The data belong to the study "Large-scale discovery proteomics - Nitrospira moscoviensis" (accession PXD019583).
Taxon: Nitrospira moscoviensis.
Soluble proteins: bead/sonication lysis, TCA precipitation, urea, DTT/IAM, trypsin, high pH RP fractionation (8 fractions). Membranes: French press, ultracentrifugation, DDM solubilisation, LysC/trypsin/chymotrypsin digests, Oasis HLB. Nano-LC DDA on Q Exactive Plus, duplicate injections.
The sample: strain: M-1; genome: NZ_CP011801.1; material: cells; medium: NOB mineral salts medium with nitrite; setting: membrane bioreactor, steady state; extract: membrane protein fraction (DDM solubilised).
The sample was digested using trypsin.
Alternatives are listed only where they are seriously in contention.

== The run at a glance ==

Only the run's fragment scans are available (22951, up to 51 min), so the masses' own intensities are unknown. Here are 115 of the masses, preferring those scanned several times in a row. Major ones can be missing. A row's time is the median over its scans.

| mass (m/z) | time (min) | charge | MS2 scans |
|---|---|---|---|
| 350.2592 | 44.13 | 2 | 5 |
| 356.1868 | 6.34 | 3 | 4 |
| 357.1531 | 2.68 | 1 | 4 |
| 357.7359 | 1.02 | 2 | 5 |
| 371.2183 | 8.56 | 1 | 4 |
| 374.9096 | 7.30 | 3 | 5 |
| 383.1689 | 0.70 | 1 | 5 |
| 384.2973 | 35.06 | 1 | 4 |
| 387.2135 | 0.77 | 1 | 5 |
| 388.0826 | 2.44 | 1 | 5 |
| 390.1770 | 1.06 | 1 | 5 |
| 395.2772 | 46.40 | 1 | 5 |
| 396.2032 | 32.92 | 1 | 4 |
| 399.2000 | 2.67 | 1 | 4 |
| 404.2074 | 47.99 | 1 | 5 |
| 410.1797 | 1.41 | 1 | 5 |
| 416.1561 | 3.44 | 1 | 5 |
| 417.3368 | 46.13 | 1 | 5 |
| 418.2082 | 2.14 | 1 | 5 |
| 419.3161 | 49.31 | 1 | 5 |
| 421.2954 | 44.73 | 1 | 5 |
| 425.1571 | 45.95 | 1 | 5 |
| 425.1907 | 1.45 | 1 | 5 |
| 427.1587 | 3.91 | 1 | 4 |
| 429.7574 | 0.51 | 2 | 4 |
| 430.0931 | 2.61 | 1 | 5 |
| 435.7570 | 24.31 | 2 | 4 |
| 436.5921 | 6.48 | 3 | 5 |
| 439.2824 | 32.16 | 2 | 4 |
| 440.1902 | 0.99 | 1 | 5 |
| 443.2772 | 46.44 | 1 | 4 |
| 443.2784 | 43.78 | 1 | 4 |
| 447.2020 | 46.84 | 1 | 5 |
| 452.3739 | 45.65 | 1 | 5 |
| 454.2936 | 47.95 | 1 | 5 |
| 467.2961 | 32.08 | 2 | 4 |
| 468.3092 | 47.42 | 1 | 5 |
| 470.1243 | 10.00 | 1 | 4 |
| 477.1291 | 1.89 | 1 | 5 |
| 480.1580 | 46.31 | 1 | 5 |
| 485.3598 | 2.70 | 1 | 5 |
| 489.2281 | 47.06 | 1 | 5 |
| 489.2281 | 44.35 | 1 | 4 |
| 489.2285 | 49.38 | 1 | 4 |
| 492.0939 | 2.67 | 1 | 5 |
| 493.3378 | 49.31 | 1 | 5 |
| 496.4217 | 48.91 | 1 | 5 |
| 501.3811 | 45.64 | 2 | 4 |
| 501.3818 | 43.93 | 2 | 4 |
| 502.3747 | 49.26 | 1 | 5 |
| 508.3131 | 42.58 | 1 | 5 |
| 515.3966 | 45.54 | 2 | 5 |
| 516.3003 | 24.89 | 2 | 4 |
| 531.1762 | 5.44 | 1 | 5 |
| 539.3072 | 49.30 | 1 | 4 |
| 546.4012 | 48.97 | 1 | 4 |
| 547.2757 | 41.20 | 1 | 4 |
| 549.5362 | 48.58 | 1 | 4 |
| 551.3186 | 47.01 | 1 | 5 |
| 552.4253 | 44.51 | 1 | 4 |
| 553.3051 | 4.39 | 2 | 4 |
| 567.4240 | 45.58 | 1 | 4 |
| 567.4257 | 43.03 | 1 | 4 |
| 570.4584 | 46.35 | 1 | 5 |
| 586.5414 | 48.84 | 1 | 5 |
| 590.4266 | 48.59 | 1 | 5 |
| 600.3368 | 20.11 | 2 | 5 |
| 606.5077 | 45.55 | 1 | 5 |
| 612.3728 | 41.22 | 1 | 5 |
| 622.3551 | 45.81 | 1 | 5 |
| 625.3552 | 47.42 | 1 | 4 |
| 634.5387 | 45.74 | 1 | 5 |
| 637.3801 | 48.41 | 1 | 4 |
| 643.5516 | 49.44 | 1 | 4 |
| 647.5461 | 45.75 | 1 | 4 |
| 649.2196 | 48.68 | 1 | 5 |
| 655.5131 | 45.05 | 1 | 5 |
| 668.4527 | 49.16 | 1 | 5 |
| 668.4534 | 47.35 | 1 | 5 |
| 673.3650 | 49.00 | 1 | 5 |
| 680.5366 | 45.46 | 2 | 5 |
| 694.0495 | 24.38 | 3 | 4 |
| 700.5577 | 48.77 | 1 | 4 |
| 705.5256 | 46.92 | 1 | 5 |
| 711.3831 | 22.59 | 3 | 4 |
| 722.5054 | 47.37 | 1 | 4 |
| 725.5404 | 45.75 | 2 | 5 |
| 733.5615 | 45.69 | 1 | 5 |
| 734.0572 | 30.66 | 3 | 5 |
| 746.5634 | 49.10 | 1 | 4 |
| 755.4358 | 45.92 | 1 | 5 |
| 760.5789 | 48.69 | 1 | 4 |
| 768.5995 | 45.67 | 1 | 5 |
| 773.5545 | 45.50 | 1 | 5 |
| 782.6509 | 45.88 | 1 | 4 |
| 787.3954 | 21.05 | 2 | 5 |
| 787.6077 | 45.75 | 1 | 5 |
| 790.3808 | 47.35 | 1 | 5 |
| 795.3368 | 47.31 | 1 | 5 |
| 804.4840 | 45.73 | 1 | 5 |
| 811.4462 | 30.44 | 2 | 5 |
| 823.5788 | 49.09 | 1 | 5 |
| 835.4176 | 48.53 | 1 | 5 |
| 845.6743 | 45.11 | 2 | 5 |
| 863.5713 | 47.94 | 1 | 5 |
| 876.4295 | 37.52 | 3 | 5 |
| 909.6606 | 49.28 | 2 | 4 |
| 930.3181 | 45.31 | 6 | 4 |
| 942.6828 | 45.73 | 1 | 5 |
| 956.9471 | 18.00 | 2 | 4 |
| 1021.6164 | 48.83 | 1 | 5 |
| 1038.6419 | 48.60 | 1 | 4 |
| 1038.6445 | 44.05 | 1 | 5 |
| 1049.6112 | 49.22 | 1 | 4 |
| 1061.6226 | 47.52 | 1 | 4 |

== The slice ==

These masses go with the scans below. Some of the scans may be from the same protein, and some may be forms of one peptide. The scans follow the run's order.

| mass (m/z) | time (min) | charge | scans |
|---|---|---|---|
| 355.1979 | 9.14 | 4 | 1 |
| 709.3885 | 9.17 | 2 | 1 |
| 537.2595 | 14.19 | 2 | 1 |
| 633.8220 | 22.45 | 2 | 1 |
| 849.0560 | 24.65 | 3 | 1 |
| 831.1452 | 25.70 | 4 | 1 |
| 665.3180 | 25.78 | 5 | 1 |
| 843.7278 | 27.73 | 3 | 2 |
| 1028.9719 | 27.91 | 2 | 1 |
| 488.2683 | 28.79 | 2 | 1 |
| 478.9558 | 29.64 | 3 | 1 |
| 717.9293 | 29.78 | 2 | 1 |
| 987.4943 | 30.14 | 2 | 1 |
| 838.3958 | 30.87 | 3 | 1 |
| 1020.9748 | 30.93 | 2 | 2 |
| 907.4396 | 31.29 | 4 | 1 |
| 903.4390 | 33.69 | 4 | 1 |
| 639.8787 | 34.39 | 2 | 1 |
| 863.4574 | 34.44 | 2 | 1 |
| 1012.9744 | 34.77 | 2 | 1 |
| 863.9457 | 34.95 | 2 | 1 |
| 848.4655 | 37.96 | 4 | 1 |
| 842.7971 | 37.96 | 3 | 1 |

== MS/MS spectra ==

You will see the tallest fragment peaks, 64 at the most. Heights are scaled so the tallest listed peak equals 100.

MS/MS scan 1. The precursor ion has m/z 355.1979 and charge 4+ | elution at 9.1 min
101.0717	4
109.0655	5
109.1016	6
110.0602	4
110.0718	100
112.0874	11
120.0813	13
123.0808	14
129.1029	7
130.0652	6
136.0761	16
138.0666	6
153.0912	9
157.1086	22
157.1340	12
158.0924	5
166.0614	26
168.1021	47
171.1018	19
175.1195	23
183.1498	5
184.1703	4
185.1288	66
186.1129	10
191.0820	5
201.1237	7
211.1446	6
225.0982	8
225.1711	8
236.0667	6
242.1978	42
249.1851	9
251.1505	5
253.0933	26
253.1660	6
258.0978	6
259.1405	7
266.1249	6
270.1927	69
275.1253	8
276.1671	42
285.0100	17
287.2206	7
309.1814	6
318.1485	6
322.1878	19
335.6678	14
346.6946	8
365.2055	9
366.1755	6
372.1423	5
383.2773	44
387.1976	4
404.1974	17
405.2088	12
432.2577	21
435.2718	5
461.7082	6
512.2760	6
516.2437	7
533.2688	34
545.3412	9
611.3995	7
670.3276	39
Marked peaks:
m/z 175.1195: y1 +R
m/z 276.1671: y2 +T
m/z 405.2088: y3 +E
m/z 533.2688: y4 +Q
m/z 670.3276: y5 +H
m/z 335.6678: y5++
m/z 404.1974: y6++ +H
m/z 461.7082: y7++ +D
m/z 270.1927: b2 +RL
m/z 383.2773: b3 +I
m/z 157.1086: y1-H2O
m/z 158.0924: y1-NH3
m/z 259.1405: y2-NH3
m/z 387.1976: y3-H2O
m/z 516.2437: y4-NH3
m/z 253.1660: b2-NH3
m/z 242.1978: a2
m/z 225.0982: internal DH-CO
m/z 253.0933: internal DH
m/z 266.1249: internal HQ
m/z 275.1253: internal HH
m/z 366.1755: internal LDH
m/z 101.0717: immonium Q
m/z 110.0718: immonium H
m/z 112.0874: immonium R-NH3
Candidate: RLILDHHQETR
ID confidence: confident, 99%

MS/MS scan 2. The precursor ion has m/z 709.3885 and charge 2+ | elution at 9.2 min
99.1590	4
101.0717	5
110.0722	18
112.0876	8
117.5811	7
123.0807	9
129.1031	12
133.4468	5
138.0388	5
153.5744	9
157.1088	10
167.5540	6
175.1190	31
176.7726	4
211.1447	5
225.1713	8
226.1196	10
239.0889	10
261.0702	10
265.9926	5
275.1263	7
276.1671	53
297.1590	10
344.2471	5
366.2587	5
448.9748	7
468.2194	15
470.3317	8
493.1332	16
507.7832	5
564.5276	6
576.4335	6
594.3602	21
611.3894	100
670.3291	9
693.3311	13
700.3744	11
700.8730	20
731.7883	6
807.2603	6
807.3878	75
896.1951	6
Same neutral mass as scan 1, in a different charge state and at about the same time. Shared peaks include scan 1's y1, y2 and y5.
Marked peaks:
m/z 175.1190: y1 +R
m/z 276.1671: y2 +T
m/z 670.3291: y5 +HQE
m/z 807.3878: y6 +H
m/z 611.3894: b5
m/z 157.1088: y1-H2O
m/z 594.3602: b5-NH3
m/z 700.8730: parent-NH3++
m/z 275.1263: internal HH
m/z 101.0717: immonium Q
m/z 110.0722: immonium H
m/z 112.0876: immonium R-NH3
Candidate: RLILDHHQETR
ID confidence: probable, 90%

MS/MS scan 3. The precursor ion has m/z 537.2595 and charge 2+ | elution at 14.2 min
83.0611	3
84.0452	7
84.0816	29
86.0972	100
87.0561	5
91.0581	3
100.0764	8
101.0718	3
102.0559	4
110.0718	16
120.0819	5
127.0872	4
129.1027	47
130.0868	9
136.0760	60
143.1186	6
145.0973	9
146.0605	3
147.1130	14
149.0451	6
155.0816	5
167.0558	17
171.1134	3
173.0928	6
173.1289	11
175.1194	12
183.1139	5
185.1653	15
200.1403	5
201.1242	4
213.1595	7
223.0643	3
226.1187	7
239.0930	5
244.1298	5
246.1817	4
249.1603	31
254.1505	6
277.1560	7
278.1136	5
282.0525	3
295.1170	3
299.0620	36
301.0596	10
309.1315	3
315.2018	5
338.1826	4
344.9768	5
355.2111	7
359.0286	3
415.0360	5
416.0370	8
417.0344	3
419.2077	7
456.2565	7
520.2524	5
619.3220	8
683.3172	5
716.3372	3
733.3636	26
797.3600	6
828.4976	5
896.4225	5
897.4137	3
Marked peaks:
m/z 175.1194: y1 +R
m/z 419.2077: y3 +PM(ox)
m/z 520.2524: y4 +T
m/z 683.3172: y5 +Y
m/z 797.3600: y6 +N
m/z 277.1560: b2 +IY
m/z 355.2111: y3-CH4SO
m/z 456.2565: y4-CH4SO
m/z 619.3220: y5-CH4SO
m/z 733.3636: y6-CH4SO
m/z 896.4225: y7-CH4SO
m/z 249.1603: a2
m/z 86.0972: immonium L/I
m/z 87.0561: immonium N
m/z 136.0760: immonium Y
Candidate: IYNYTPM(ox)R
ID confidence: likely, 70%

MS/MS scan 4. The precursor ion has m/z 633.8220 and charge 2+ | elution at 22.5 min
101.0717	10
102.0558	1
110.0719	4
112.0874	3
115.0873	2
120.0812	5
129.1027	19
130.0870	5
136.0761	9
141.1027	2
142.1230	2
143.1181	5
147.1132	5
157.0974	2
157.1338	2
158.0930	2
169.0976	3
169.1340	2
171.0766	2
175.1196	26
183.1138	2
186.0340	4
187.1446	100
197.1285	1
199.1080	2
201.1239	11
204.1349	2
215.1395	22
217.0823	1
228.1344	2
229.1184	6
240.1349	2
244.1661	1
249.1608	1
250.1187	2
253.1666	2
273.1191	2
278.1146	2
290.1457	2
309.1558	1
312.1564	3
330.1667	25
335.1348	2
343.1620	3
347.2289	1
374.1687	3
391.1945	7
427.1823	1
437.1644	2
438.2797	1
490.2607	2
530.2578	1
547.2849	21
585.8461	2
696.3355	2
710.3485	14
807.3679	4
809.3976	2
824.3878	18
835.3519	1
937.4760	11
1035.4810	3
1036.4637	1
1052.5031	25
Marked peaks:
m/z 175.1196: y1 +R
m/z 290.1457: y2 +D
m/z 391.1945: y3 +T
m/z 490.2607: y4 +V
m/z 547.2849: y5 +G
m/z 710.3485: y6 +Y
m/z 824.3878: y7 +N
m/z 937.4760: y8 +L
m/z 1052.5031: y9 +D
m/z 215.1395: b2 +TL
m/z 330.1667: b3 +D
m/z 158.0930: y1-NH3
m/z 273.1191: y2-NH3
m/z 374.1687: y3-NH3
m/z 530.2578: y5-NH3
m/z 807.3679: y7-NH3
m/z 1035.4810: y9-NH3
m/z 197.1285: b2-H2O
m/z 312.1564: b3-H2O
m/z 187.1446: a2
m/z 129.1027: internal GV-CO
m/z 157.0974: internal GV
m/z 183.1138: internal VT-H2O
m/z 201.1239: internal VT
m/z 217.0823: internal TD
m/z 228.1344: internal LN
m/z 229.1184: internal LD
m/z 250.1187: internal NY-CO
m/z 278.1146: internal NY
m/z 335.1348: internal NYG
m/z 343.1620: internal DLN
m/z 112.0874: immonium R-NH3
m/z 136.0761: immonium Y
Candidate: TLDLNYGVTDR
ID confidence: confident, 99%

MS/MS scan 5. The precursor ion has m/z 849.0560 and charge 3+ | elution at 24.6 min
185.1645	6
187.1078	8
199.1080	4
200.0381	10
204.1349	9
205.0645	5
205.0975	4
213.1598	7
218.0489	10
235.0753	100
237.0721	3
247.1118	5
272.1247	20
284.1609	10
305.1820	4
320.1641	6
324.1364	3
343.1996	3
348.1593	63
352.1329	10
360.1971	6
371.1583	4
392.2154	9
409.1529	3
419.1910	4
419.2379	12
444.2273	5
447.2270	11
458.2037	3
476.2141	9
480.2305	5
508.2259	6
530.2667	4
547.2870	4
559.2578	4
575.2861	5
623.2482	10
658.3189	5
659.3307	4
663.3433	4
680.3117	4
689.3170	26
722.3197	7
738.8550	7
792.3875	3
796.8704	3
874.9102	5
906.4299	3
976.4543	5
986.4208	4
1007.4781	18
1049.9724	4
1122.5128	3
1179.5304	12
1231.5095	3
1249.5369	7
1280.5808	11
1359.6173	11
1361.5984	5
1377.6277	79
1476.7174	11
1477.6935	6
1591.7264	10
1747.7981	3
Marked peaks:
m/z 204.1349: y2 +GK
m/z 305.1820: y3 +T
m/z 392.2154: y4 +S
m/z 663.3433: y6 +RD
m/z 792.3875: y7 +E
m/z 906.4299: y8 +N
m/z 1007.4781: y9 +T
m/z 1122.5128: y10 +D
m/z 1179.5304: y11 +G
m/z 1280.5808: y12 +T
m/z 1377.6277: y13 +P
m/z 689.3170: y13++
m/z 738.8550: y14++ +V
m/z 1591.7264: y15 +D
m/z 976.4543: y19++
m/z 1049.9724: y20++ +M(ox)
m/z 235.0753: b2 +SM(ox)
m/z 348.1593: b3 +L
m/z 447.2270: b4 +V
m/z 187.1078: y2-NH3
m/z 1359.6173: y13-H2O
m/z 680.3117: y13-H2O++
m/z 284.1609: b3-CH4SO
m/z 530.2667: b5-CH4SO
m/z 320.1641: a3
m/z 185.1645: internal LV-CO
m/z 199.1080: internal PT
m/z 205.0645: internal M(ox)G
m/z 205.0975: internal GF
m/z 213.1598: internal LV
m/z 247.1118: internal VM(ox)
m/z 272.1247: internal GVD
m/z 352.1329: internal M(ox)GF
m/z 360.1971: internal M(ox)LV
m/z 371.1583: internal PTGD
m/z 409.1529: internal M(ox)GFG
m/z 419.1910: internal FGVD
Candidate: SM(ox)LVM(ox)GFGVDVPTGDTNERDSTGK
ID confidence: confident, 99%

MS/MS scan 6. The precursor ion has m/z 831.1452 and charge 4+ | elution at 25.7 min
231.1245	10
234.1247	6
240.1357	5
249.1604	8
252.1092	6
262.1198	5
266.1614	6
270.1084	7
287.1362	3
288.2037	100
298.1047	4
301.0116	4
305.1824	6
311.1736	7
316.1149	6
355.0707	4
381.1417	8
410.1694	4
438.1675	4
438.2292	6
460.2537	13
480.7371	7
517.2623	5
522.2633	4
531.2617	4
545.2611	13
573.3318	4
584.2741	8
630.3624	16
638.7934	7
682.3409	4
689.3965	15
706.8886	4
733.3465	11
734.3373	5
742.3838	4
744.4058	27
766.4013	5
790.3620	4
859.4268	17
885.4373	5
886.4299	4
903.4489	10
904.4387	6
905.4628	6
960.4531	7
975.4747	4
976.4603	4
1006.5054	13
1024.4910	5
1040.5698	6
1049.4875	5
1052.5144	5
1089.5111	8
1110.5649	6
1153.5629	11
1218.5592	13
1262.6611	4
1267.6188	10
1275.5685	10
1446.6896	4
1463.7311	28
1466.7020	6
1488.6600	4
Marked peaks:
m/z 288.2037: y2 +IR
m/z 460.2537: y4 +GD
m/z 573.3318: y5 +I
m/z 630.3624: y6 +G
m/z 744.4058: y7 +N
m/z 859.4268: y8 +D
m/z 1006.5054: y9 +F
m/z 1153.5629: y10 +F
m/z 1267.6188: y11 +N
m/z 1463.7311: y13 +PV
m/z 975.4747: y18++
m/z 1052.5144: y20++ +GP
m/z 266.1614: b2 +KH
m/z 517.2623: b4 +NH
m/z 733.3465: b6 +TD
m/z 790.3620: b7 +G
m/z 903.4489: b8 +L
m/z 960.4531: b9 +G
m/z 480.7371: b9++
m/z 1089.5111: b10 +E
m/z 545.2611: b10++
m/z 1218.5592: b11 +E
m/z 1275.5685: b12 +G
m/z 1446.6896: y13-NH3
m/z 885.4373: b8-H2O
m/z 886.4299: b8-NH3
m/z 234.1247: internal NF-CO
m/z 252.1092: internal HN
m/z 262.1198: internal NF
m/z 270.1084: internal GPN(deam)
m/z 298.1047: internal GEE-H2O
m/z 311.1736: internal PVN
m/z 316.1149: internal GEE
m/z 410.1694: internal FFD
Candidate: KHNHTDGLGEEGPN(deam)GEGKPVNFFDNGIGDIR
ID confidence: probable, 90%

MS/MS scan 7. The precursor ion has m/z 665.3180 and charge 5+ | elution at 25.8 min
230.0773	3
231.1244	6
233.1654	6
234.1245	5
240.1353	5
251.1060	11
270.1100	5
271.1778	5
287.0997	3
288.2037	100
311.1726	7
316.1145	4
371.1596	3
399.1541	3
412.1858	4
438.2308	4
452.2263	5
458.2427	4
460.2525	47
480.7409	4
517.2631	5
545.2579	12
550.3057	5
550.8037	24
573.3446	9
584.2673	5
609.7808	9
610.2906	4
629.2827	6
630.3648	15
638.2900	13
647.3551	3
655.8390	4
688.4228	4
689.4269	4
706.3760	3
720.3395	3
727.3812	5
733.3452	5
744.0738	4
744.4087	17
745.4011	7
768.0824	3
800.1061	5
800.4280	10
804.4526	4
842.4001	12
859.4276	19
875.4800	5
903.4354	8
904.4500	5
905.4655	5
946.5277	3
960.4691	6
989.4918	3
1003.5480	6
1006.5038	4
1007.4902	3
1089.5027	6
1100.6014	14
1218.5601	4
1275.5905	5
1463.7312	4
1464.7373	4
Marked peaks:
m/z 288.2037: y2 +IR
m/z 460.2525: y4 +GD
m/z 573.3446: y5 +I
m/z 630.3648: y6 +G
m/z 744.4087: y7 +N
m/z 859.4276: y8 +D
m/z 1006.5038: y9 +F
m/z 1463.7312: y13
m/z 517.2631: b4
m/z 733.3452: b6 +TD
m/z 903.4354: b8 +GL
m/z 452.2263: b8++
m/z 960.4691: b9 +G
m/z 480.7409: b9++
m/z 1089.5027: b10 +E
m/z 545.2579: b10++
m/z 1218.5601: b11 +E
m/z 609.7808: b11++
m/z 1275.5905: b12 +G
m/z 638.2900: b12++
m/z 271.1778: y2-NH3
m/z 727.3812: y7-NH3
m/z 842.4001: y8-NH3
m/z 629.2827: b12-H2O++
m/z 230.0773: internal DN
m/z 270.1100: internal GPN(deam)
m/z 287.0997: internal DNG
m/z 311.1726: internal PVN
m/z 316.1145: internal GEE
m/z 399.1541: internal EGPN(deam)
m/z 458.2427: internal PVNF
m/z 584.2673: internal PN(deam)GEGK
m/z 720.3395: internal PVNFFD
m/z 1464.7373: y13 M+1
Candidate: KHNHTDGLGEEGPN(deam)GEGKPVNFFDNGIGDIR as its M+1 isotope
ID confidence: likely, 80%
Other possibilities: KHNHTDGLGEEGPNGEGKPVN(deam)FFDNGIGDIR as its M+1 isotope (unlikely, 5%)

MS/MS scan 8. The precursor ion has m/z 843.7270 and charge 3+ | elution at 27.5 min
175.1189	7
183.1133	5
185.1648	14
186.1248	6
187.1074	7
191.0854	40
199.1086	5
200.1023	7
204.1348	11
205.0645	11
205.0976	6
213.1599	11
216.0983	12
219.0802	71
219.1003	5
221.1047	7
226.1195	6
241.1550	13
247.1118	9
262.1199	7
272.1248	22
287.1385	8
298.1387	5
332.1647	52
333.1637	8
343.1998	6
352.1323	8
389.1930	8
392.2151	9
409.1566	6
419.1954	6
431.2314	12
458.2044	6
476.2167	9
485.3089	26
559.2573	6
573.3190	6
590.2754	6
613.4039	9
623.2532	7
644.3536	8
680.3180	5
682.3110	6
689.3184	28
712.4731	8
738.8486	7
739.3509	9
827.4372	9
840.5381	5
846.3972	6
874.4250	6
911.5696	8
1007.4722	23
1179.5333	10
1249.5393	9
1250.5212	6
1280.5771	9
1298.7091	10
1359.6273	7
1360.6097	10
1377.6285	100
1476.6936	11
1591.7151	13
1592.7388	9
Compared with scan 5, the neutral mass is about 15.99 Da lighter. The peaks in common include that scan's y4, y9, y11, y12, y13, y13++, y14++ and y15. Shifted by that mass: that scan's b3 to 332.1647, b4 to 431.2314.
Marked peaks:
m/z 204.1348: y2 +GK
m/z 392.2151: y4 +ST
m/z 1007.4722: y9
m/z 1179.5333: y11 +GD
m/z 590.2754: y11++
m/z 1280.5771: y12 +T
m/z 1377.6285: y13 +P
m/z 689.3184: y13++
m/z 1476.6936: y14 +V
m/z 738.8486: y14++
m/z 1591.7151: y15 +D
m/z 219.0802: b2 +SM
m/z 332.1647: b3 +L
m/z 431.2314: b4 +V
m/z 186.1248: y2-H2O
m/z 187.1074: y2-NH3
m/z 1359.6273: y13-H2O
m/z 1360.6097: y13-NH3
m/z 680.3180: y13-H2O++
m/z 191.0854: a2
m/z 185.1648: internal LV-CO
m/z 199.1086: internal PT
m/z 205.0645: internal M(ox)G
m/z 205.0976: internal GF
m/z 213.1599: internal LV
m/z 216.0983: internal TN
m/z 247.1118: internal VM(ox)
m/z 262.1199: internal GFG
m/z 272.1248: internal GVD
m/z 352.1323: internal M(ox)GF
m/z 409.1566: internal M(ox)GFG
m/z 419.1954: internal FGVD
m/z 739.3509: y14++ M+1
Candidate: SMLVM(ox)GFGVDVPTGDTNERDSTGK
ID confidence: confident, 99%

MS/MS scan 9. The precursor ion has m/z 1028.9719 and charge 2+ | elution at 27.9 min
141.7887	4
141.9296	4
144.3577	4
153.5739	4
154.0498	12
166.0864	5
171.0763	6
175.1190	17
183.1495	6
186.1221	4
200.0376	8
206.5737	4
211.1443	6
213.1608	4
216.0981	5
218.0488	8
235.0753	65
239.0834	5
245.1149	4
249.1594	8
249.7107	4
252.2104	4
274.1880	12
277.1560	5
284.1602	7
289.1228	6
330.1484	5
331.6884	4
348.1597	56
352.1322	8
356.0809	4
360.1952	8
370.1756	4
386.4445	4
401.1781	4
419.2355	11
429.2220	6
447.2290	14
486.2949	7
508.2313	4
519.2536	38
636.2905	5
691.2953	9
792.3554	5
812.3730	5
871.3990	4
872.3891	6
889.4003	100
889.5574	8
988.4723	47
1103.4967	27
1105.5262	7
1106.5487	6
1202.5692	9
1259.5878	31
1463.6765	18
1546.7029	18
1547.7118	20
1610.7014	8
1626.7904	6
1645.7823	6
Against scan 5, the neutral mass is about 488.22 Da lighter. Recurring here: that scan's b2, b3 and b4. Shifted by that mass: that scan's y9 to 519.2536 (y4 here), y12 to 792.3554 (y7 here), y13 to 889.4003 (y8 here), y15 to 1103.4967 (y10 here).
Marked peaks:
m/z 175.1190: y1 +R
m/z 519.2536: y4 +TNE
m/z 691.2953: y6 +GD
m/z 792.3554: y7 +T
m/z 889.4003: y8 +P
m/z 988.4723: y9 +V
m/z 1103.4967: y10 +D
m/z 1202.5692: y11 +V
m/z 1259.5878: y12 +G
m/z 1463.6765: y14 +GF
m/z 1610.7014: y15 +M(ox)
m/z 235.0753: b2 +SM(ox)
m/z 348.1597: b3 +L
m/z 447.2290: b4 +V
m/z 401.1781: y3-NH3
m/z 871.3990: y8-H2O
m/z 1645.7823: y16-CH4SO
m/z 171.0763: b2-CH4SO
m/z 284.1602: b3-CH4SO
m/z 330.1484: b3-H2O
m/z 429.2220: b4-H2O
m/z 419.2355: a4
m/z 213.1608: internal LV
m/z 216.0981: internal TN
m/z 352.1322: internal M(ox)GF
m/z 360.1952: internal M(ox)LV
Candidate: SM(ox)LVM(ox)GFGVDVPTGDTNER
ID confidence: confident, 99%

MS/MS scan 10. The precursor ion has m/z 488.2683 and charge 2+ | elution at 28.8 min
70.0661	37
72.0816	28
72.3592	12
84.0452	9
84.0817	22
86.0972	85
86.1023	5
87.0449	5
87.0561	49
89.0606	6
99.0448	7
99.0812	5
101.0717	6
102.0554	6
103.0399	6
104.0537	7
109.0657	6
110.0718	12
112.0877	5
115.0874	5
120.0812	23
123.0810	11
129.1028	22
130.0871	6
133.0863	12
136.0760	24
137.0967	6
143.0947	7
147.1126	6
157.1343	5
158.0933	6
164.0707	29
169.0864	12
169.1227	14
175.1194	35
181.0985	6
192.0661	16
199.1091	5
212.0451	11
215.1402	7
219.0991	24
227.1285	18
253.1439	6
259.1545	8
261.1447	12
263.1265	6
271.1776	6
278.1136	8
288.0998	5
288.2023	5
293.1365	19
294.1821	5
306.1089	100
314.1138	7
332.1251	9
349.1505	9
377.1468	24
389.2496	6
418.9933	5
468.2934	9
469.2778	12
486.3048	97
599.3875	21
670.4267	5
Marked peaks:
m/z 175.1194: y1 +R
m/z 288.2023: y2 +L
m/z 389.2496: y3 +T
m/z 486.3048: y4 +P
m/z 599.3875: y5 +L
m/z 670.4267: y6 +A
m/z 192.0661: b1 +(fo)-Y
m/z 306.1089: b2 +N
m/z 377.1468: b3 +A
m/z 158.0933: y1-NH3
m/z 271.1776: y2-NH3
m/z 468.2934: y4-H2O
m/z 469.2778: y4-NH3
m/z 288.0998: b2-H2O
m/z 164.0707: a1
m/z 278.1136: a2
m/z 349.1505: a3
m/z 181.0985: internal PT-H2O
m/z 199.1091: internal PT
m/z 215.1402: internal TL
m/z 70.0661: immonium P
m/z 86.0972: immonium L/I
m/z 87.0561: immonium N
m/z 112.0877: immonium R-NH3
m/z 136.0760: immonium Y
Candidate: (fo)-YNALPTLR
ID confidence: probable, 90%

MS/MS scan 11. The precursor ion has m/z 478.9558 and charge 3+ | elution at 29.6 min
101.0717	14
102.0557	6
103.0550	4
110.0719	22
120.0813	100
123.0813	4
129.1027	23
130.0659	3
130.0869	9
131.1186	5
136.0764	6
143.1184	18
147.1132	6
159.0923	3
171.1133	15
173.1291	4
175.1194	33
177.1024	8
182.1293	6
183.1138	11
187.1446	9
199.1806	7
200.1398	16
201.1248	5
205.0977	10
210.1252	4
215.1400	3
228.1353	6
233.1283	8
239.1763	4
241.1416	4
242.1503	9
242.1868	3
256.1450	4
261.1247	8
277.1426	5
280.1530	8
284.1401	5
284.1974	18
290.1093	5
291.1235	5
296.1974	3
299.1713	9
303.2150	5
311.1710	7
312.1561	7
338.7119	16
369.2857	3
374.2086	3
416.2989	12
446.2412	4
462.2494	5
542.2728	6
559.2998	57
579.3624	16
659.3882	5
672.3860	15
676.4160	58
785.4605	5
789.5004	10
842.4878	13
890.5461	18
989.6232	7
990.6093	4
Marked peaks:
m/z 175.1194: y1 +R
m/z 303.2150: y2 +K
m/z 416.2989: y3 +L
m/z 579.3624: y4 +Y
m/z 676.4160: y5 +P
m/z 338.7119: y5++
m/z 789.5004: y6 +L
m/z 890.5461: y7 +T
m/z 989.6232: y8 +V
m/z 205.0977: b2 +FG
m/z 446.2412: b4 +IQ
m/z 200.1398: y3-NH3++
m/z 659.3882: y5-NH3
m/z 177.1024: a2
m/z 143.1184: internal GI-CO
m/z 171.1133: internal GI
m/z 173.1291: internal VT-CO
m/z 183.1138: internal VT-H2O
m/z 187.1446: internal TL-CO
m/z 201.1248: internal VT
m/z 215.1400: internal TL
m/z 228.1353: internal QV
m/z 233.1283: internal PY-CO
m/z 242.1503: internal IQ
m/z 242.1868: internal LK
m/z 261.1247: internal PY
m/z 299.1713: internal GIQ
m/z 374.2086: internal LPY
m/z 101.0717: immonium Q
m/z 120.0813: immonium F
m/z 136.0764: immonium Y
Candidate: FGIQVTLPYLKR
ID confidence: confident, 99%

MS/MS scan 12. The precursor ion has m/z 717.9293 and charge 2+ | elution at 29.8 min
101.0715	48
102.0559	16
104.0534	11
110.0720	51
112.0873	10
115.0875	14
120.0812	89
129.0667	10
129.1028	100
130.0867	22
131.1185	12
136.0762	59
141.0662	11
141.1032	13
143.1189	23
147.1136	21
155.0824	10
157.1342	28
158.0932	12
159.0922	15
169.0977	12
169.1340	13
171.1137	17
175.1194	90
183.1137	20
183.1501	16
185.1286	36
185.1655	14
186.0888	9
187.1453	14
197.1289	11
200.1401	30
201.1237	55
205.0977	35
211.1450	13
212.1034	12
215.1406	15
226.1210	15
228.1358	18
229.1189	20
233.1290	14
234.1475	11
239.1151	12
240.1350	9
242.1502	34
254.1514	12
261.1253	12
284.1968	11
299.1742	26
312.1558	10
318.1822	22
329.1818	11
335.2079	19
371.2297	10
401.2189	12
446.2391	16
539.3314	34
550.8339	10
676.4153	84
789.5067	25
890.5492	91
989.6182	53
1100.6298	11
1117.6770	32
The same neutral mass as scan 11, at another charge and at about the same time. The peaks in common include scan 11's b2, b4, y1, y5, y6, y7 and y8.
Marked peaks:
m/z 175.1194: y1 +R
m/z 676.4153: y5
m/z 789.5067: y6 +L
m/z 890.5492: y7 +T
m/z 989.6182: y8 +V
m/z 1117.6770: y9 +Q
m/z 205.0977: b2 +FG
m/z 318.1822: b3 +I
m/z 446.2391: b4 +Q
m/z 158.0932: y1-NH3
m/z 550.8339: y9-NH3++
m/z 299.1742: internal GIQ
m/z 329.1818: internal QVT
m/z 101.0715: immonium Q
m/z 112.0873: immonium R-NH3
m/z 120.0812: immonium F
m/z 136.0762: immonium Y
Candidate: FGIQVTLPYLKR
ID confidence: confident, 99%

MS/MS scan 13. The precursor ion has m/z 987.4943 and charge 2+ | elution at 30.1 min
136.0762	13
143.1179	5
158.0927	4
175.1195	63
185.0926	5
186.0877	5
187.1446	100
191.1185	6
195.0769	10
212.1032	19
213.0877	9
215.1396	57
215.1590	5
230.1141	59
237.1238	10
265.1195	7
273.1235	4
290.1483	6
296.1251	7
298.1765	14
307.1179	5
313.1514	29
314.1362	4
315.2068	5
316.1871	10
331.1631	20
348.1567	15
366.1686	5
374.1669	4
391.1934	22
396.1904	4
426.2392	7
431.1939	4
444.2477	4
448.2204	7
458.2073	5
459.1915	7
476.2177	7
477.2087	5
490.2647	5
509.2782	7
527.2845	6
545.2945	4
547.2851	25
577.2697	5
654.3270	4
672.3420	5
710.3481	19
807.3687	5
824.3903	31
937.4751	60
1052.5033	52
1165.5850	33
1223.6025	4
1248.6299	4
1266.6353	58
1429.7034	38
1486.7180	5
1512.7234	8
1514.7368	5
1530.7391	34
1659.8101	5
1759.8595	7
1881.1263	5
Compared with scan 4, the neutral mass is about 707.34 Da heavier. The peaks in common include scan 4's y2, y3, y4, y5, y6, y7, y8 and y9.
Marked peaks:
m/z 175.1195: y1 +R
m/z 290.1483: y2 +D
m/z 391.1934: y3 +T
m/z 490.2647: y4 +V
m/z 547.2851: y5 +G
m/z 710.3481: y6 +Y
m/z 824.3903: y7 +N
m/z 937.4751: y8 +L
m/z 1052.5033: y9 +D
m/z 1165.5850: y10 +L
m/z 1266.6353: y11 +T
m/z 1429.7034: y12 +Y
m/z 1530.7391: y13 +T
m/z 1759.8595: y15 +TQ
m/z 215.1396: b2 +TI
m/z 316.1871: b3 +T
m/z 444.2477: b4 +Q
m/z 545.2945: b5 +T
m/z 158.0927: y1-NH3
m/z 273.1235: y2-NH3
m/z 374.1669: y3-NH3
m/z 807.3687: y7-NH3
m/z 1248.6299: y11-H2O
m/z 1512.7234: y13-H2O
m/z 298.1765: b3-H2O
m/z 426.2392: b4-H2O
m/z 527.2845: b5-H2O
m/z 187.1446: a2
m/z 212.1032: internal TQ-H2O
m/z 230.1141: internal TQ
m/z 237.1238: internal TY-CO
m/z 265.1195: internal TY
m/z 313.1514: internal TQT-H2O
m/z 331.1631: internal TQT
m/z 348.1567: internal TYT-H2O
m/z 366.1686: internal TYT
m/z 448.2204: internal LNYG
m/z 136.0762: immonium Y
Candidate: TITQTYTLDLNYGVTDR
ID confidence: confident, 99%

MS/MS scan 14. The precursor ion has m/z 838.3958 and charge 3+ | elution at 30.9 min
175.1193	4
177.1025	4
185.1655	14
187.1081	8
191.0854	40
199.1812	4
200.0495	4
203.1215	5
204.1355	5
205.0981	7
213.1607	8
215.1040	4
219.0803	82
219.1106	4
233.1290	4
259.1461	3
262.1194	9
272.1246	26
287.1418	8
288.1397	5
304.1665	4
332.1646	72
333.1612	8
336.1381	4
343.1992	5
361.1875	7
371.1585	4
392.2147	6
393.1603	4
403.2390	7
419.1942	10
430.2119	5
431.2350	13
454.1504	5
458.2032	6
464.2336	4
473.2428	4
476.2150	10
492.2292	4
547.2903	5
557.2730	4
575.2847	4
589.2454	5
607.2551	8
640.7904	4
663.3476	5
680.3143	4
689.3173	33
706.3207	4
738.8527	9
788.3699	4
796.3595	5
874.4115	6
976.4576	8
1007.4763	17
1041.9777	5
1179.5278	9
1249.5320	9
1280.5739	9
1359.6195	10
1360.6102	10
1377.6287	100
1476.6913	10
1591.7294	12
Relative to scan 8, the neutral mass is about 15.99 Da lighter. Shared peaks include scan 8's y9, y11, y12, y13, y13++, y14, y14++ and y15.
Marked peaks:
m/z 204.1355: y2 +GK
m/z 392.2147: y4 +ST
m/z 663.3476: y6 +RD
m/z 1007.4763: y9 +TNE
m/z 1179.5278: y11 +GD
m/z 1280.5739: y12 +T
m/z 640.7904: y12++
m/z 1377.6287: y13 +P
m/z 689.3173: y13++
m/z 1476.6913: y14 +V
m/z 738.8527: y14++
m/z 1591.7294: y15 +D
m/z 796.3595: y15++
m/z 874.4115: y17++ +GV
m/z 976.4576: y19++ +GF
m/z 1041.9777: y20++ +M
m/z 219.0803: b2 +SM
m/z 332.1646: b3 +L
m/z 431.2350: b4 +V
m/z 187.1081: y2-NH3
m/z 1359.6195: y13-H2O
m/z 1360.6102: y13-NH3
m/z 680.3143: y13-H2O++
m/z 191.0854: a2
m/z 304.1665: a3
m/z 403.2390: a4
m/z 177.1025: internal GF-CO
m/z 185.1655: internal LV-CO
m/z 205.0981: internal GF
m/z 213.1607: internal LV
m/z 215.1040: internal VD
m/z 262.1194: internal GFG
m/z 272.1246: internal GVD
m/z 288.1397: internal VMG
m/z 336.1381: internal MGF
m/z 361.1875: internal GFGV
m/z 371.1585: internal PTGD
m/z 393.1603: internal MGFG
m/z 419.1942: internal FGVD
Candidate: SMLVMGFGVDVPTGDTNERDSTGK
ID confidence: confident, 99%

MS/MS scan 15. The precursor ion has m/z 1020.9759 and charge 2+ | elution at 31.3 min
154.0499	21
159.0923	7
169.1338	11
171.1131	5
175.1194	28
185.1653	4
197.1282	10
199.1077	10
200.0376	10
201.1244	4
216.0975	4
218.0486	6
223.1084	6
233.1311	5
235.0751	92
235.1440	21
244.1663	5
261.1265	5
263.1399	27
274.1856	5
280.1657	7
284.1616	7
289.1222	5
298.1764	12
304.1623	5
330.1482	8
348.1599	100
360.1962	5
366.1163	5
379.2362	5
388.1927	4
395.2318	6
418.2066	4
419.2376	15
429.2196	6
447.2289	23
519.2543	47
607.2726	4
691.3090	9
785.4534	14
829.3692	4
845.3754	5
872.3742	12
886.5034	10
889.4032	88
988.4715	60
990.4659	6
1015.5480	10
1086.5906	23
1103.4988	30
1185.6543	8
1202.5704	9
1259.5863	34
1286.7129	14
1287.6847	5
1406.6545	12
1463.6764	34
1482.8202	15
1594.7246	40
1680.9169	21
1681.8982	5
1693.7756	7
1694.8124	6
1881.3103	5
Against scan 9, this peptide measures about 15.99 Da lighter. The peaks in common include that scan's y4, y6, y8, y9, y10, y11, y12 and y14. Moved by the same mass: that scan's y15 to 1594.7246.
Marked peaks:
m/z 175.1194: y1 +R
m/z 304.1623: y2 +E
m/z 418.2066: y3 +N
m/z 519.2543: y4 +T
m/z 691.3090: y6 +GD
m/z 889.4032: y8 +PT
m/z 988.4715: y9 +V
m/z 1103.4988: y10 +D
m/z 1202.5704: y11 +V
m/z 1259.5863: y12 +G
m/z 1406.6545: y13 +F
m/z 1463.6764: y14 +G
m/z 1594.7246: y15 +M
m/z 1693.7756: y16 +V
m/z 235.0751: b2 +SM(ox)
m/z 348.1599: b3 +L
m/z 447.2289: b4 +V
m/z 872.3742: y8-NH3
m/z 284.1616: b3-CH4SO
m/z 330.1482: b3-H2O
m/z 429.2196: b4-H2O
m/z 169.1338: internal VP-CO
m/z 171.1131: internal PT-CO
m/z 197.1282: internal VP
m/z 199.1077: internal PT
m/z 216.0975: internal TN
m/z 233.1311: internal M(ox)L-CO
m/z 261.1265: internal M(ox)L
m/z 280.1657: internal VPT-H2O
m/z 298.1764: internal VPT
m/z 360.1962: internal M(ox)LV
Candidate: SM(ox)LVMGFGVDVPTGDTNER
ID confidence: confident, 99%

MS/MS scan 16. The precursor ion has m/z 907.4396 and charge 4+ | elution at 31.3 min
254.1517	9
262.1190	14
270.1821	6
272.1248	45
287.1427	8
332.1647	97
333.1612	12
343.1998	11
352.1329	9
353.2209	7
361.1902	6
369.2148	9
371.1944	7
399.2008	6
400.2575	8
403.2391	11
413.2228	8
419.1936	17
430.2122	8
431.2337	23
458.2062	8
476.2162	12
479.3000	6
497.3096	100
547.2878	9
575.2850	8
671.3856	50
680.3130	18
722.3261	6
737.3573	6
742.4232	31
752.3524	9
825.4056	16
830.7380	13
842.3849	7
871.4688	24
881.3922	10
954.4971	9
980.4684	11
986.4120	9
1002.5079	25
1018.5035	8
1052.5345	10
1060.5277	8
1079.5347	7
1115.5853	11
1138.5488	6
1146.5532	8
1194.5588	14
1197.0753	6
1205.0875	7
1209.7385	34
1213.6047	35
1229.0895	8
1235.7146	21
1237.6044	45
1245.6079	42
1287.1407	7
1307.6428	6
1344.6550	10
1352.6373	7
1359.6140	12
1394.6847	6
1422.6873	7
Marked peaks:
m/z 671.3856: y6
m/z 742.4232: y7 +A
m/z 871.4688: y8 +E
m/z 1002.5079: y9 +M
m/z 1115.5853: y10 +I
m/z 1052.5345: y19++
m/z 1138.5488: y21++ +GD
m/z 1237.6044: y23++ +PT
m/z 825.4056: y23+++
m/z 1287.1407: y24++ +V
m/z 1344.6550: y25++ +D
m/z 1422.6873: y27++ +GV
m/z 332.1647: b3 +SML
m/z 431.2337: b4 +V
m/z 1229.0895: y23-NH3++
m/z 413.2228: b4-H2O
m/z 403.2391: a4
m/z 262.1190: internal GFG
m/z 272.1248: internal GVD
m/z 343.1998: internal TQL
m/z 352.1329: internal M(ox)GF
m/z 361.1902: internal GFGV
m/z 371.1944: internal GVDV
m/z 400.2575: internal TGKI
m/z 419.1936: internal FGVD
Candidate: SMLVM(ox)GFGVDVPTGDTNERDSTGKIMEAPTQLGR as its M+1 isotope
ID confidence: likely, 80%
Other possibilities: SMLVMGFGVDVPTGDTNERDSTGKIM(ox)EAPTQLGR as its M+1 isotope (unlikely, 10%)
The peaks do not settle the modification site.

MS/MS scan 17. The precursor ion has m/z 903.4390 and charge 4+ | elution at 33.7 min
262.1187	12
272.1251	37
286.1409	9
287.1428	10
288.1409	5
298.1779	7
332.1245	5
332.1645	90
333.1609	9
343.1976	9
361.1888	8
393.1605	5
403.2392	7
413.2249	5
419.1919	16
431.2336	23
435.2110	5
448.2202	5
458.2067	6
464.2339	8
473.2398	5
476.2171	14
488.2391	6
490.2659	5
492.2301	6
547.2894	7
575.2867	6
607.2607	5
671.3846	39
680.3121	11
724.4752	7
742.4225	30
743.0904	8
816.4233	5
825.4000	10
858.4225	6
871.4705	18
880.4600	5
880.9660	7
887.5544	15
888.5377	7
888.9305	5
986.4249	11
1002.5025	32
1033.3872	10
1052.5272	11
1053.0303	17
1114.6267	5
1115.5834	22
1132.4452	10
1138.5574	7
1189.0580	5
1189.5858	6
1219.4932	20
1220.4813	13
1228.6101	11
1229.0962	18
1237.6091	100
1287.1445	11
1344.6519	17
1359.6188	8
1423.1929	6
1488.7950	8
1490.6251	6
Marked peaks:
m/z 671.3846: y6
m/z 742.4225: y7 +A
m/z 871.4705: y8 +E
m/z 1002.5025: y9 +M
m/z 1115.5834: y10 +I
m/z 1488.7950: y14
m/z 880.4600: y16++ +RD
m/z 1052.5272: y19++ +TNE
m/z 1138.5574: y21++ +GD
m/z 1189.0580: y22++ +T
m/z 1237.6091: y23++ +P
m/z 825.4000: y23+++
m/z 1287.1445: y24++ +V
m/z 858.4225: y24+++
m/z 1344.6519: y25++ +D
m/z 332.1645: b3 +SML
m/z 431.2336: b4 +V
m/z 1228.6101: y23-H2O++
m/z 1229.0962: y23-NH3++
m/z 413.2249: b4-H2O
m/z 403.2392: a4
m/z 262.1187: internal GFG
m/z 272.1251: internal GVD
m/z 288.1409: internal VMG
m/z 298.1779: internal VPT
m/z 343.1976: internal TQL
m/z 361.1888: internal GFGV
m/z 393.1605: internal MGFG
m/z 419.1919: internal FGVD
m/z 880.9660: y16++ M+1
m/z 1053.0303: y19++ M+1
Candidate: SMLVMGFGVDVPTGDTNERDSTGKIMEAPTQLGR as its M+1 isotope
ID confidence: probable, 90%

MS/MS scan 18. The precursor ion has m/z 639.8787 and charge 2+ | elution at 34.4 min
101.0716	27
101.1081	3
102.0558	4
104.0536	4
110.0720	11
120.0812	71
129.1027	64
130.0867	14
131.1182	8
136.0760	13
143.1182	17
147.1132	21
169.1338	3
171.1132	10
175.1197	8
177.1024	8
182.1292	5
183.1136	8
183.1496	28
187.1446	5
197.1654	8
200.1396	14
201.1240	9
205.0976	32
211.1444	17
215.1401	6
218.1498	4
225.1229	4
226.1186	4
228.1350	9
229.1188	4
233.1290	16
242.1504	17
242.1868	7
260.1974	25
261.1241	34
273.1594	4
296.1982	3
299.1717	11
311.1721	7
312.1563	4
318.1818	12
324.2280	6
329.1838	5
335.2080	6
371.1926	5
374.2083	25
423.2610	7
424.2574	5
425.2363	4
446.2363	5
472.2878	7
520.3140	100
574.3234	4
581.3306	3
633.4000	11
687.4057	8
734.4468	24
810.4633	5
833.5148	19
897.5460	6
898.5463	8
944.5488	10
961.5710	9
Compared with scan 12, this peptide measures about 156.10 Da lighter. Recurring here: scan 12's b2, b3 and b4. Shifted by that mass: scan 12's y5 to 520.3140 (y4 here), y6 to 633.4000 (y5 here), y7 to 734.4468 (y6 here), y8 to 833.5148 (y7 here), y9 to 961.5710 (y8 here).
Marked peaks:
m/z 147.1132: y1 +K
m/z 260.1974: y2 +L
m/z 423.2610: y3 +Y
m/z 520.3140: y4 +P
m/z 633.4000: y5 +L
m/z 734.4468: y6 +T
m/z 833.5148: y7 +V
m/z 961.5710: y8 +Q
m/z 205.0976: b2 +FG
m/z 318.1818: b3 +I
m/z 446.2363: b4 +Q
m/z 129.1027: y1-H2O
m/z 130.0867: y1-NH3
m/z 242.1868: y2-H2O
m/z 944.5488: y8-NH3
m/z 472.2878: y8-H2O++
m/z 177.1024: a2
m/z 143.1182: internal GI-CO
m/z 171.1132: internal GI
m/z 183.1136: internal VT-H2O
m/z 183.1496: internal LP-CO
m/z 187.1446: internal TL-CO
m/z 200.1396: internal QV-CO
m/z 201.1240: internal VT
m/z 211.1444: internal LP
m/z 215.1401: internal TL
m/z 228.1350: internal QV
m/z 233.1290: internal PY-CO
m/z 242.1504: internal IQ
m/z 261.1241: internal PY
m/z 299.1717: internal GIQ
m/z 311.1721: internal QVT-H2O
m/z 329.1838: internal QVT
m/z 374.2083: internal LPY
m/z 101.0716: immonium Q
m/z 101.1081: immonium K
m/z 120.0812: immonium F
m/z 136.0760: immonium Y
Candidate: FGIQVTLPYLK
ID confidence: confident, 99%

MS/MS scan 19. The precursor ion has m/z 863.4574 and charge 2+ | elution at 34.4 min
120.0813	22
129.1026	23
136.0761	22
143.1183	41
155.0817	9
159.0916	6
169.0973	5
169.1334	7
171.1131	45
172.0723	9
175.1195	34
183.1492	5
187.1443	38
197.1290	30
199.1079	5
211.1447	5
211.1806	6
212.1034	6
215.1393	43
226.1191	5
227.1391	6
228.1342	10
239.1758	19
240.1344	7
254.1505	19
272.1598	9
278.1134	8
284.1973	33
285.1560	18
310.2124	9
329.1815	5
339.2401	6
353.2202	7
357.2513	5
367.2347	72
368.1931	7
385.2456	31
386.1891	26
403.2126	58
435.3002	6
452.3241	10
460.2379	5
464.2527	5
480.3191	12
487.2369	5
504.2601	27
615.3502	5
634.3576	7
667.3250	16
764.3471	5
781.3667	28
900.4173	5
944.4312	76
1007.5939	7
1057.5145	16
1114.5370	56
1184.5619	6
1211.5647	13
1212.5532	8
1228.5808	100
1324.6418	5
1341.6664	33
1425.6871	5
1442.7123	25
Marked peaks:
m/z 175.1195: y1 +R
m/z 403.2126: y3 +PM
m/z 504.2601: y4 +T
m/z 667.3250: y5 +Y
m/z 781.3667: y6 +N
m/z 944.4312: y7 +Y
m/z 1057.5145: y8 +I
m/z 1114.5370: y9 +G
m/z 1228.5808: y10 +N
m/z 1341.6664: y11 +I
m/z 1442.7123: y12 +T
m/z 171.1131: b2 +GL
m/z 284.1973: b3 +L
m/z 385.2456: b4 +T
m/z 386.1891: y3-NH3
m/z 487.2369: y4-NH3
m/z 764.3471: y6-NH3
m/z 1211.5647: y10-NH3
m/z 1324.6418: y11-NH3
m/z 1425.6871: y12-NH3
m/z 367.2347: b4-H2O
m/z 480.3191: b5-H2O
m/z 143.1183: a2
m/z 357.2513: a4
m/z 172.0723: internal NG
m/z 187.1443: internal LT-CO
m/z 197.1290: internal LT-H2O
m/z 199.1079: internal TP
m/z 215.1393: internal LT
m/z 228.1342: internal IN
m/z 278.1134: internal YN
m/z 285.1560: internal ING
m/z 329.1815: internal TIN
m/z 136.0761: immonium Y
Candidate: GLLTINGIYNYTPMR
ID confidence: confident, 99%

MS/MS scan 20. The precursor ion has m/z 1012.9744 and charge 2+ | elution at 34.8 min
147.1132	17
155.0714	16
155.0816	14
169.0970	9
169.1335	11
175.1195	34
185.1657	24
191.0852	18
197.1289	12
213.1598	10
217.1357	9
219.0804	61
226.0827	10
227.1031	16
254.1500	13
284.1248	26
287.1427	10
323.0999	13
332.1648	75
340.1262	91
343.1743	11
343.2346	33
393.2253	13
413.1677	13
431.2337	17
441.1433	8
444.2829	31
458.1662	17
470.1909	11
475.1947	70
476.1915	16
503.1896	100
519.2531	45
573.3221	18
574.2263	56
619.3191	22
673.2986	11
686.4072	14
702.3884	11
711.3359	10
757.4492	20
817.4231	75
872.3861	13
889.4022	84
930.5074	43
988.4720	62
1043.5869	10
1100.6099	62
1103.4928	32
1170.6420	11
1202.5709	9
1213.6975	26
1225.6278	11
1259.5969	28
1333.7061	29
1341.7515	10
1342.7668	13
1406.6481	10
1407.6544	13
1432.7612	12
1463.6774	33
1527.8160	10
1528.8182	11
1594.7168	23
Against scan 15, this peptide measures about 16.00 Da lighter. Recurring here: that scan's y8, y9, y10, y11, y12, y13, y14 and y15. Moved by the same mass: that scan's b3 to 332.1648, b4 to 431.2337.
Marked peaks:
m/z 175.1195: y1 +R
m/z 519.2531: y4 +TNE
m/z 889.4022: y8
m/z 988.4720: y9 +V
m/z 1103.4928: y10 +D
m/z 1202.5709: y11 +V
m/z 1259.5969: y12 +G
m/z 1406.6481: y13 +F
m/z 1463.6774: y14 +G
m/z 1594.7168: y15 +M
m/z 219.0804: b2 +SM
m/z 332.1648: b3 +L
m/z 431.2337: b4 +V
m/z 673.2986: y6-H2O
m/z 191.0852: a2
m/z 1407.6544: y13 M+1
Candidate: SMLVMGFGVDVPTGDTNER
ID confidence: confident, 99%
Looks chimeric with: QNNYAVYNDAIAIETPVK/2 at m/z 1012.01, with y1 147.1132, y3 343.2346, y4 444.2829, y5 573.3221, y6 686.4072, y7 757.4492, y11 1170.6420, y12 1333.7061

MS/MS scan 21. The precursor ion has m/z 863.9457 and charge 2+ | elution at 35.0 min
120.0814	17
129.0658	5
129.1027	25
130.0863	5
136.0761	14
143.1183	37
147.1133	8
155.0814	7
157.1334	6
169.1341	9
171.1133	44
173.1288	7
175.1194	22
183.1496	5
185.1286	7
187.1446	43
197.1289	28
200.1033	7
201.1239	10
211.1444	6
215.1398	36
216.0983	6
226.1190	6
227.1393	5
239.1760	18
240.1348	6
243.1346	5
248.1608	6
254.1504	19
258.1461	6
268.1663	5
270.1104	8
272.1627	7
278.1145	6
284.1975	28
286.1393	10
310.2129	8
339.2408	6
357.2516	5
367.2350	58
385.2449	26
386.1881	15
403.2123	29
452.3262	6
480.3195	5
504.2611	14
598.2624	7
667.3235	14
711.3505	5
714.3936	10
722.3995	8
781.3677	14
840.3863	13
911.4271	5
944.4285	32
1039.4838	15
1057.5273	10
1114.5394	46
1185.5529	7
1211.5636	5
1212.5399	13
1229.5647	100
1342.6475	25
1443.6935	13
Compared with scan 19, the neutral mass is about 0.98 Da heavier. Recurring here: that scan's b4, y1, y3, y4, y5, y6, y7 and y9. Shifted by that mass: that scan's y10 to 1229.5647, y11 to 1342.6475, y12 to 1443.6935.
Marked peaks:
m/z 175.1194: y1 +R
m/z 403.2123: y3 +PM
m/z 504.2611: y4 +T
m/z 667.3235: y5 +Y
m/z 781.3677: y6 +N
m/z 944.4285: y7 +Y
m/z 1114.5394: y9 +GI
m/z 1229.5647: y10 +N(deam)
m/z 1342.6475: y11 +I
m/z 1443.6935: y12 +T
m/z 171.1133: b2 +GL
m/z 284.1975: b3 +L
m/z 385.2449: b4 +T
m/z 386.1881: y3-NH3
m/z 1211.5636: y10-H2O
m/z 1212.5399: y10-NH3
m/z 367.2350: b4-H2O
m/z 480.3195: b5-H2O
m/z 143.1183: a2
m/z 357.2516: a4
m/z 187.1446: internal LT-CO
m/z 197.1289: internal LT-H2O
m/z 215.1398: internal LT
m/z 278.1145: internal YN
m/z 286.1393: internal IN(deam)G
m/z 136.0761: immonium Y
Candidate: GLLTIN(deam)GIYNYTPMR
ID confidence: confident, 99%

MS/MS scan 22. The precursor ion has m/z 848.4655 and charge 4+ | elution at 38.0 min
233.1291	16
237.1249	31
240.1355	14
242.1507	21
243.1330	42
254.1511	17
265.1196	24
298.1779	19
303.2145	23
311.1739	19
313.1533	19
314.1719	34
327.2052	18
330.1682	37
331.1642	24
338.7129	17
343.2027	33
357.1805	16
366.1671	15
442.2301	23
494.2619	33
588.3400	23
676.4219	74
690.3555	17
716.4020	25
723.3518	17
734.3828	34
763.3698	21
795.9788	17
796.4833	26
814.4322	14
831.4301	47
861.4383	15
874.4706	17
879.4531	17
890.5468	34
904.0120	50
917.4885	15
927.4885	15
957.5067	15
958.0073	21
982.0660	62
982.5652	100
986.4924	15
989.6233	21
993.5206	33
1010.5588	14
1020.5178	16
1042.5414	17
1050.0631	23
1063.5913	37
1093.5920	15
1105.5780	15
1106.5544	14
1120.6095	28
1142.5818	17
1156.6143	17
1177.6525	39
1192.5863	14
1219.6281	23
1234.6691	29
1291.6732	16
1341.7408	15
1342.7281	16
Marked peaks:
m/z 303.2145: y2 +KR
m/z 676.4219: y5 +PYL
m/z 338.7129: y5++
m/z 890.5468: y7 +TL
m/z 989.6233: y8 +V
m/z 795.9788: y13++
m/z 904.0120: y15++ +TD
m/z 982.0660: y17++ +GV
m/z 1063.5913: y18++ +Y
m/z 1120.6095: y19++ +N
m/z 1234.6691: y21++ +DL
m/z 1341.7408: y23++ +TL
m/z 298.1779: b3-H2O
m/z 690.3555: b6-H2O
m/z 1192.5863: b21-NH3++
m/z 313.1533: internal TQT-H2O
m/z 330.1682: internal TLD
m/z 331.1642: internal TQT
m/z 366.1671: internal TYT
m/z 796.4833: y13++ M+1
m/z 982.5652: y17++ M+1
Candidate: TITQTYTLDLNYGVTDRFGIQVTLPYLKR as its M+1 isotope
ID confidence: probable, 90%

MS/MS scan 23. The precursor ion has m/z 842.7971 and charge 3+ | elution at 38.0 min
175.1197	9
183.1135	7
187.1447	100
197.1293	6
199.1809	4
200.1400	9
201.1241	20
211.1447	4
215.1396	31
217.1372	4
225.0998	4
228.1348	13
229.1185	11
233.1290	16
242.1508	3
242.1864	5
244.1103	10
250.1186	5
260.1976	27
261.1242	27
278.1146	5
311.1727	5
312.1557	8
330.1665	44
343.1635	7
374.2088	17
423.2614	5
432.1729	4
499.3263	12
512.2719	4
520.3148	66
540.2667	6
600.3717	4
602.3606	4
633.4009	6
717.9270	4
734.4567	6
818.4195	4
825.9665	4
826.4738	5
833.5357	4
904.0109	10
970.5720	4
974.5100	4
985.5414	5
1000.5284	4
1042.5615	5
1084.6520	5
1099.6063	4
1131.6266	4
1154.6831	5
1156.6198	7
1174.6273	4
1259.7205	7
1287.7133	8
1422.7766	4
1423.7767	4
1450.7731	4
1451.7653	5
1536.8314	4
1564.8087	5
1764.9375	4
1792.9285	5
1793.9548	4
Relative to scan 18, the neutral mass is about 1247.63 Da heavier. Recurring here: that scan's y2, y3, y4 and y5.
Marked peaks:
m/z 260.1976: y2 +LK
m/z 423.2614: y3 +Y
m/z 520.3148: y4 +P
m/z 633.4009: y5 +L
m/z 717.9270: y12++
m/z 825.9665: y14++ +TD
m/z 904.0109: y16++ +GV
m/z 985.5414: y17++ +Y
m/z 1042.5615: y18++ +N
m/z 1156.6198: y20++ +DL
m/z 215.1396: b2 +TL
m/z 330.1665: b3 +D
m/z 1792.9285: b16
m/z 242.1864: y2-H2O
m/z 197.1293: b2-H2O
m/z 312.1557: b3-H2O
m/z 540.2667: b5-NH3
m/z 187.1447: a2
m/z 1764.9375: a16
m/z 183.1135: internal VT-H2O
m/z 200.1400: internal LN-CO
m/z 201.1241: internal VT
m/z 211.1447: internal LP
m/z 228.1348: internal LN
m/z 229.1185: internal LD
m/z 233.1290: internal PY-CO
m/z 242.1508: internal IQ
m/z 250.1186: internal NY-CO
m/z 261.1242: internal PY
m/z 278.1146: internal NY
m/z 343.1635: internal DLN
m/z 374.2088: internal LPY
m/z 826.4738: y14++ M+1
Candidate: TLDLNYGVTDRFGIQVTLPYLK
ID confidence: confident, 99%

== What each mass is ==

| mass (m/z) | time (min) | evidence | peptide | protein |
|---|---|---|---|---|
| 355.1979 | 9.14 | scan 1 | RLILDHHQETR | Transporter (A0A0K2GAS0) |
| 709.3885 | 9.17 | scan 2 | RLILDHHQETR | Transporter (A0A0K2GAS0) |
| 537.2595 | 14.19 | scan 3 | IYNYTPM(ox)R (uncertain) | Transporter (A0A0K2GAS0), if the peptide is right |
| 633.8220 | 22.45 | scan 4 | TLDLNYGVTDR | Transporter (A0A0K2GAS0) |
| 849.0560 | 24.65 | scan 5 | SM(ox)LVM(ox)GFGVDVPTGDTNERDSTGK | Transporter (A0A0K2GAS0) |
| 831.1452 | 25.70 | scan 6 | KHNHTDGLGEEGPN(deam)GEGKPVNFFDNGIGDIR | Transporter (A0A0K2GAS0) |
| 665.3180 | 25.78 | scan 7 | KHNHTDGLGEEGPN(deam)GEGKPVNFFDNGIGDIR as its M+1 isotope (uncertain) | Transporter (A0A0K2GAS0) |
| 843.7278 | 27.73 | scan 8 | SMLVM(ox)GFGVDVPTGDTNERDSTGK | Transporter (A0A0K2GAS0) |
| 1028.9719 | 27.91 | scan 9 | SM(ox)LVM(ox)GFGVDVPTGDTNER | Transporter (A0A0K2GAS0) |
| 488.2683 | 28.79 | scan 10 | (fo)-YNALPTLR | Transporter (A0A0K2GAS0) |
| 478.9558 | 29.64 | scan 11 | FGIQVTLPYLKR | Transporter (A0A0K2GAS0) |
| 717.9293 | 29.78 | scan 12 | FGIQVTLPYLKR | Transporter (A0A0K2GAS0) |
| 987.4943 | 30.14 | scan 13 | TITQTYTLDLNYGVTDR | Transporter (A0A0K2GAS0) |
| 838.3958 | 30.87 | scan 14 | SMLVMGFGVDVPTGDTNERDSTGK | Transporter (A0A0K2GAS0) |
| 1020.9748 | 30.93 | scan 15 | SM(ox)LVMGFGVDVPTGDTNER | Transporter (A0A0K2GAS0) |
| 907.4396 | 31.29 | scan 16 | SMLVM(ox)GFGVDVPTGDTNERDSTGKIMEAPTQLGR as its M+1 isotope (site uncertain) | Transporter (A0A0K2GAS0) |
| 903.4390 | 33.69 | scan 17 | SMLVMGFGVDVPTGDTNERDSTGKIMEAPTQLGR as its M+1 isotope | Transporter (A0A0K2GAS0) |
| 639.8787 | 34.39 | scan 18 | FGIQVTLPYLK | Transporter (A0A0K2GAS0) |
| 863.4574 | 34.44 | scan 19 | GLLTINGIYNYTPMR | Transporter (A0A0K2GAS0) |
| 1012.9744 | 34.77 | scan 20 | SMLVMGFGVDVPTGDTNER | Transporter (A0A0K2GAS0) |
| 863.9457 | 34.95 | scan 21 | GLLTIN(deam)GIYNYTPMR | Transporter (A0A0K2GAS0) |
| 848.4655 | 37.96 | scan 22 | TITQTYTLDLNYGVTDRFGIQVTLPYLKR as its M+1 isotope | Transporter (A0A0K2GAS0) |
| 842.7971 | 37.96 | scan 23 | TLDLNYGVTDRFGIQVTLPYLK | Transporter (A0A0K2GAS0) |

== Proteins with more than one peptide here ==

- Scans 1, 2, 4, 5, 6, 7, 8, 9, 10, 11, 12, 13, 14, 15, 16, 17, 18, 19, 20, 21, 22 and 23: 13 peptides of Transporter (NITMOv2_1616, A0A0K2GAS0). These scans cover residues 48-62, 80-150 and 155-196 of its 361 residues. Scan 3 may belong here too.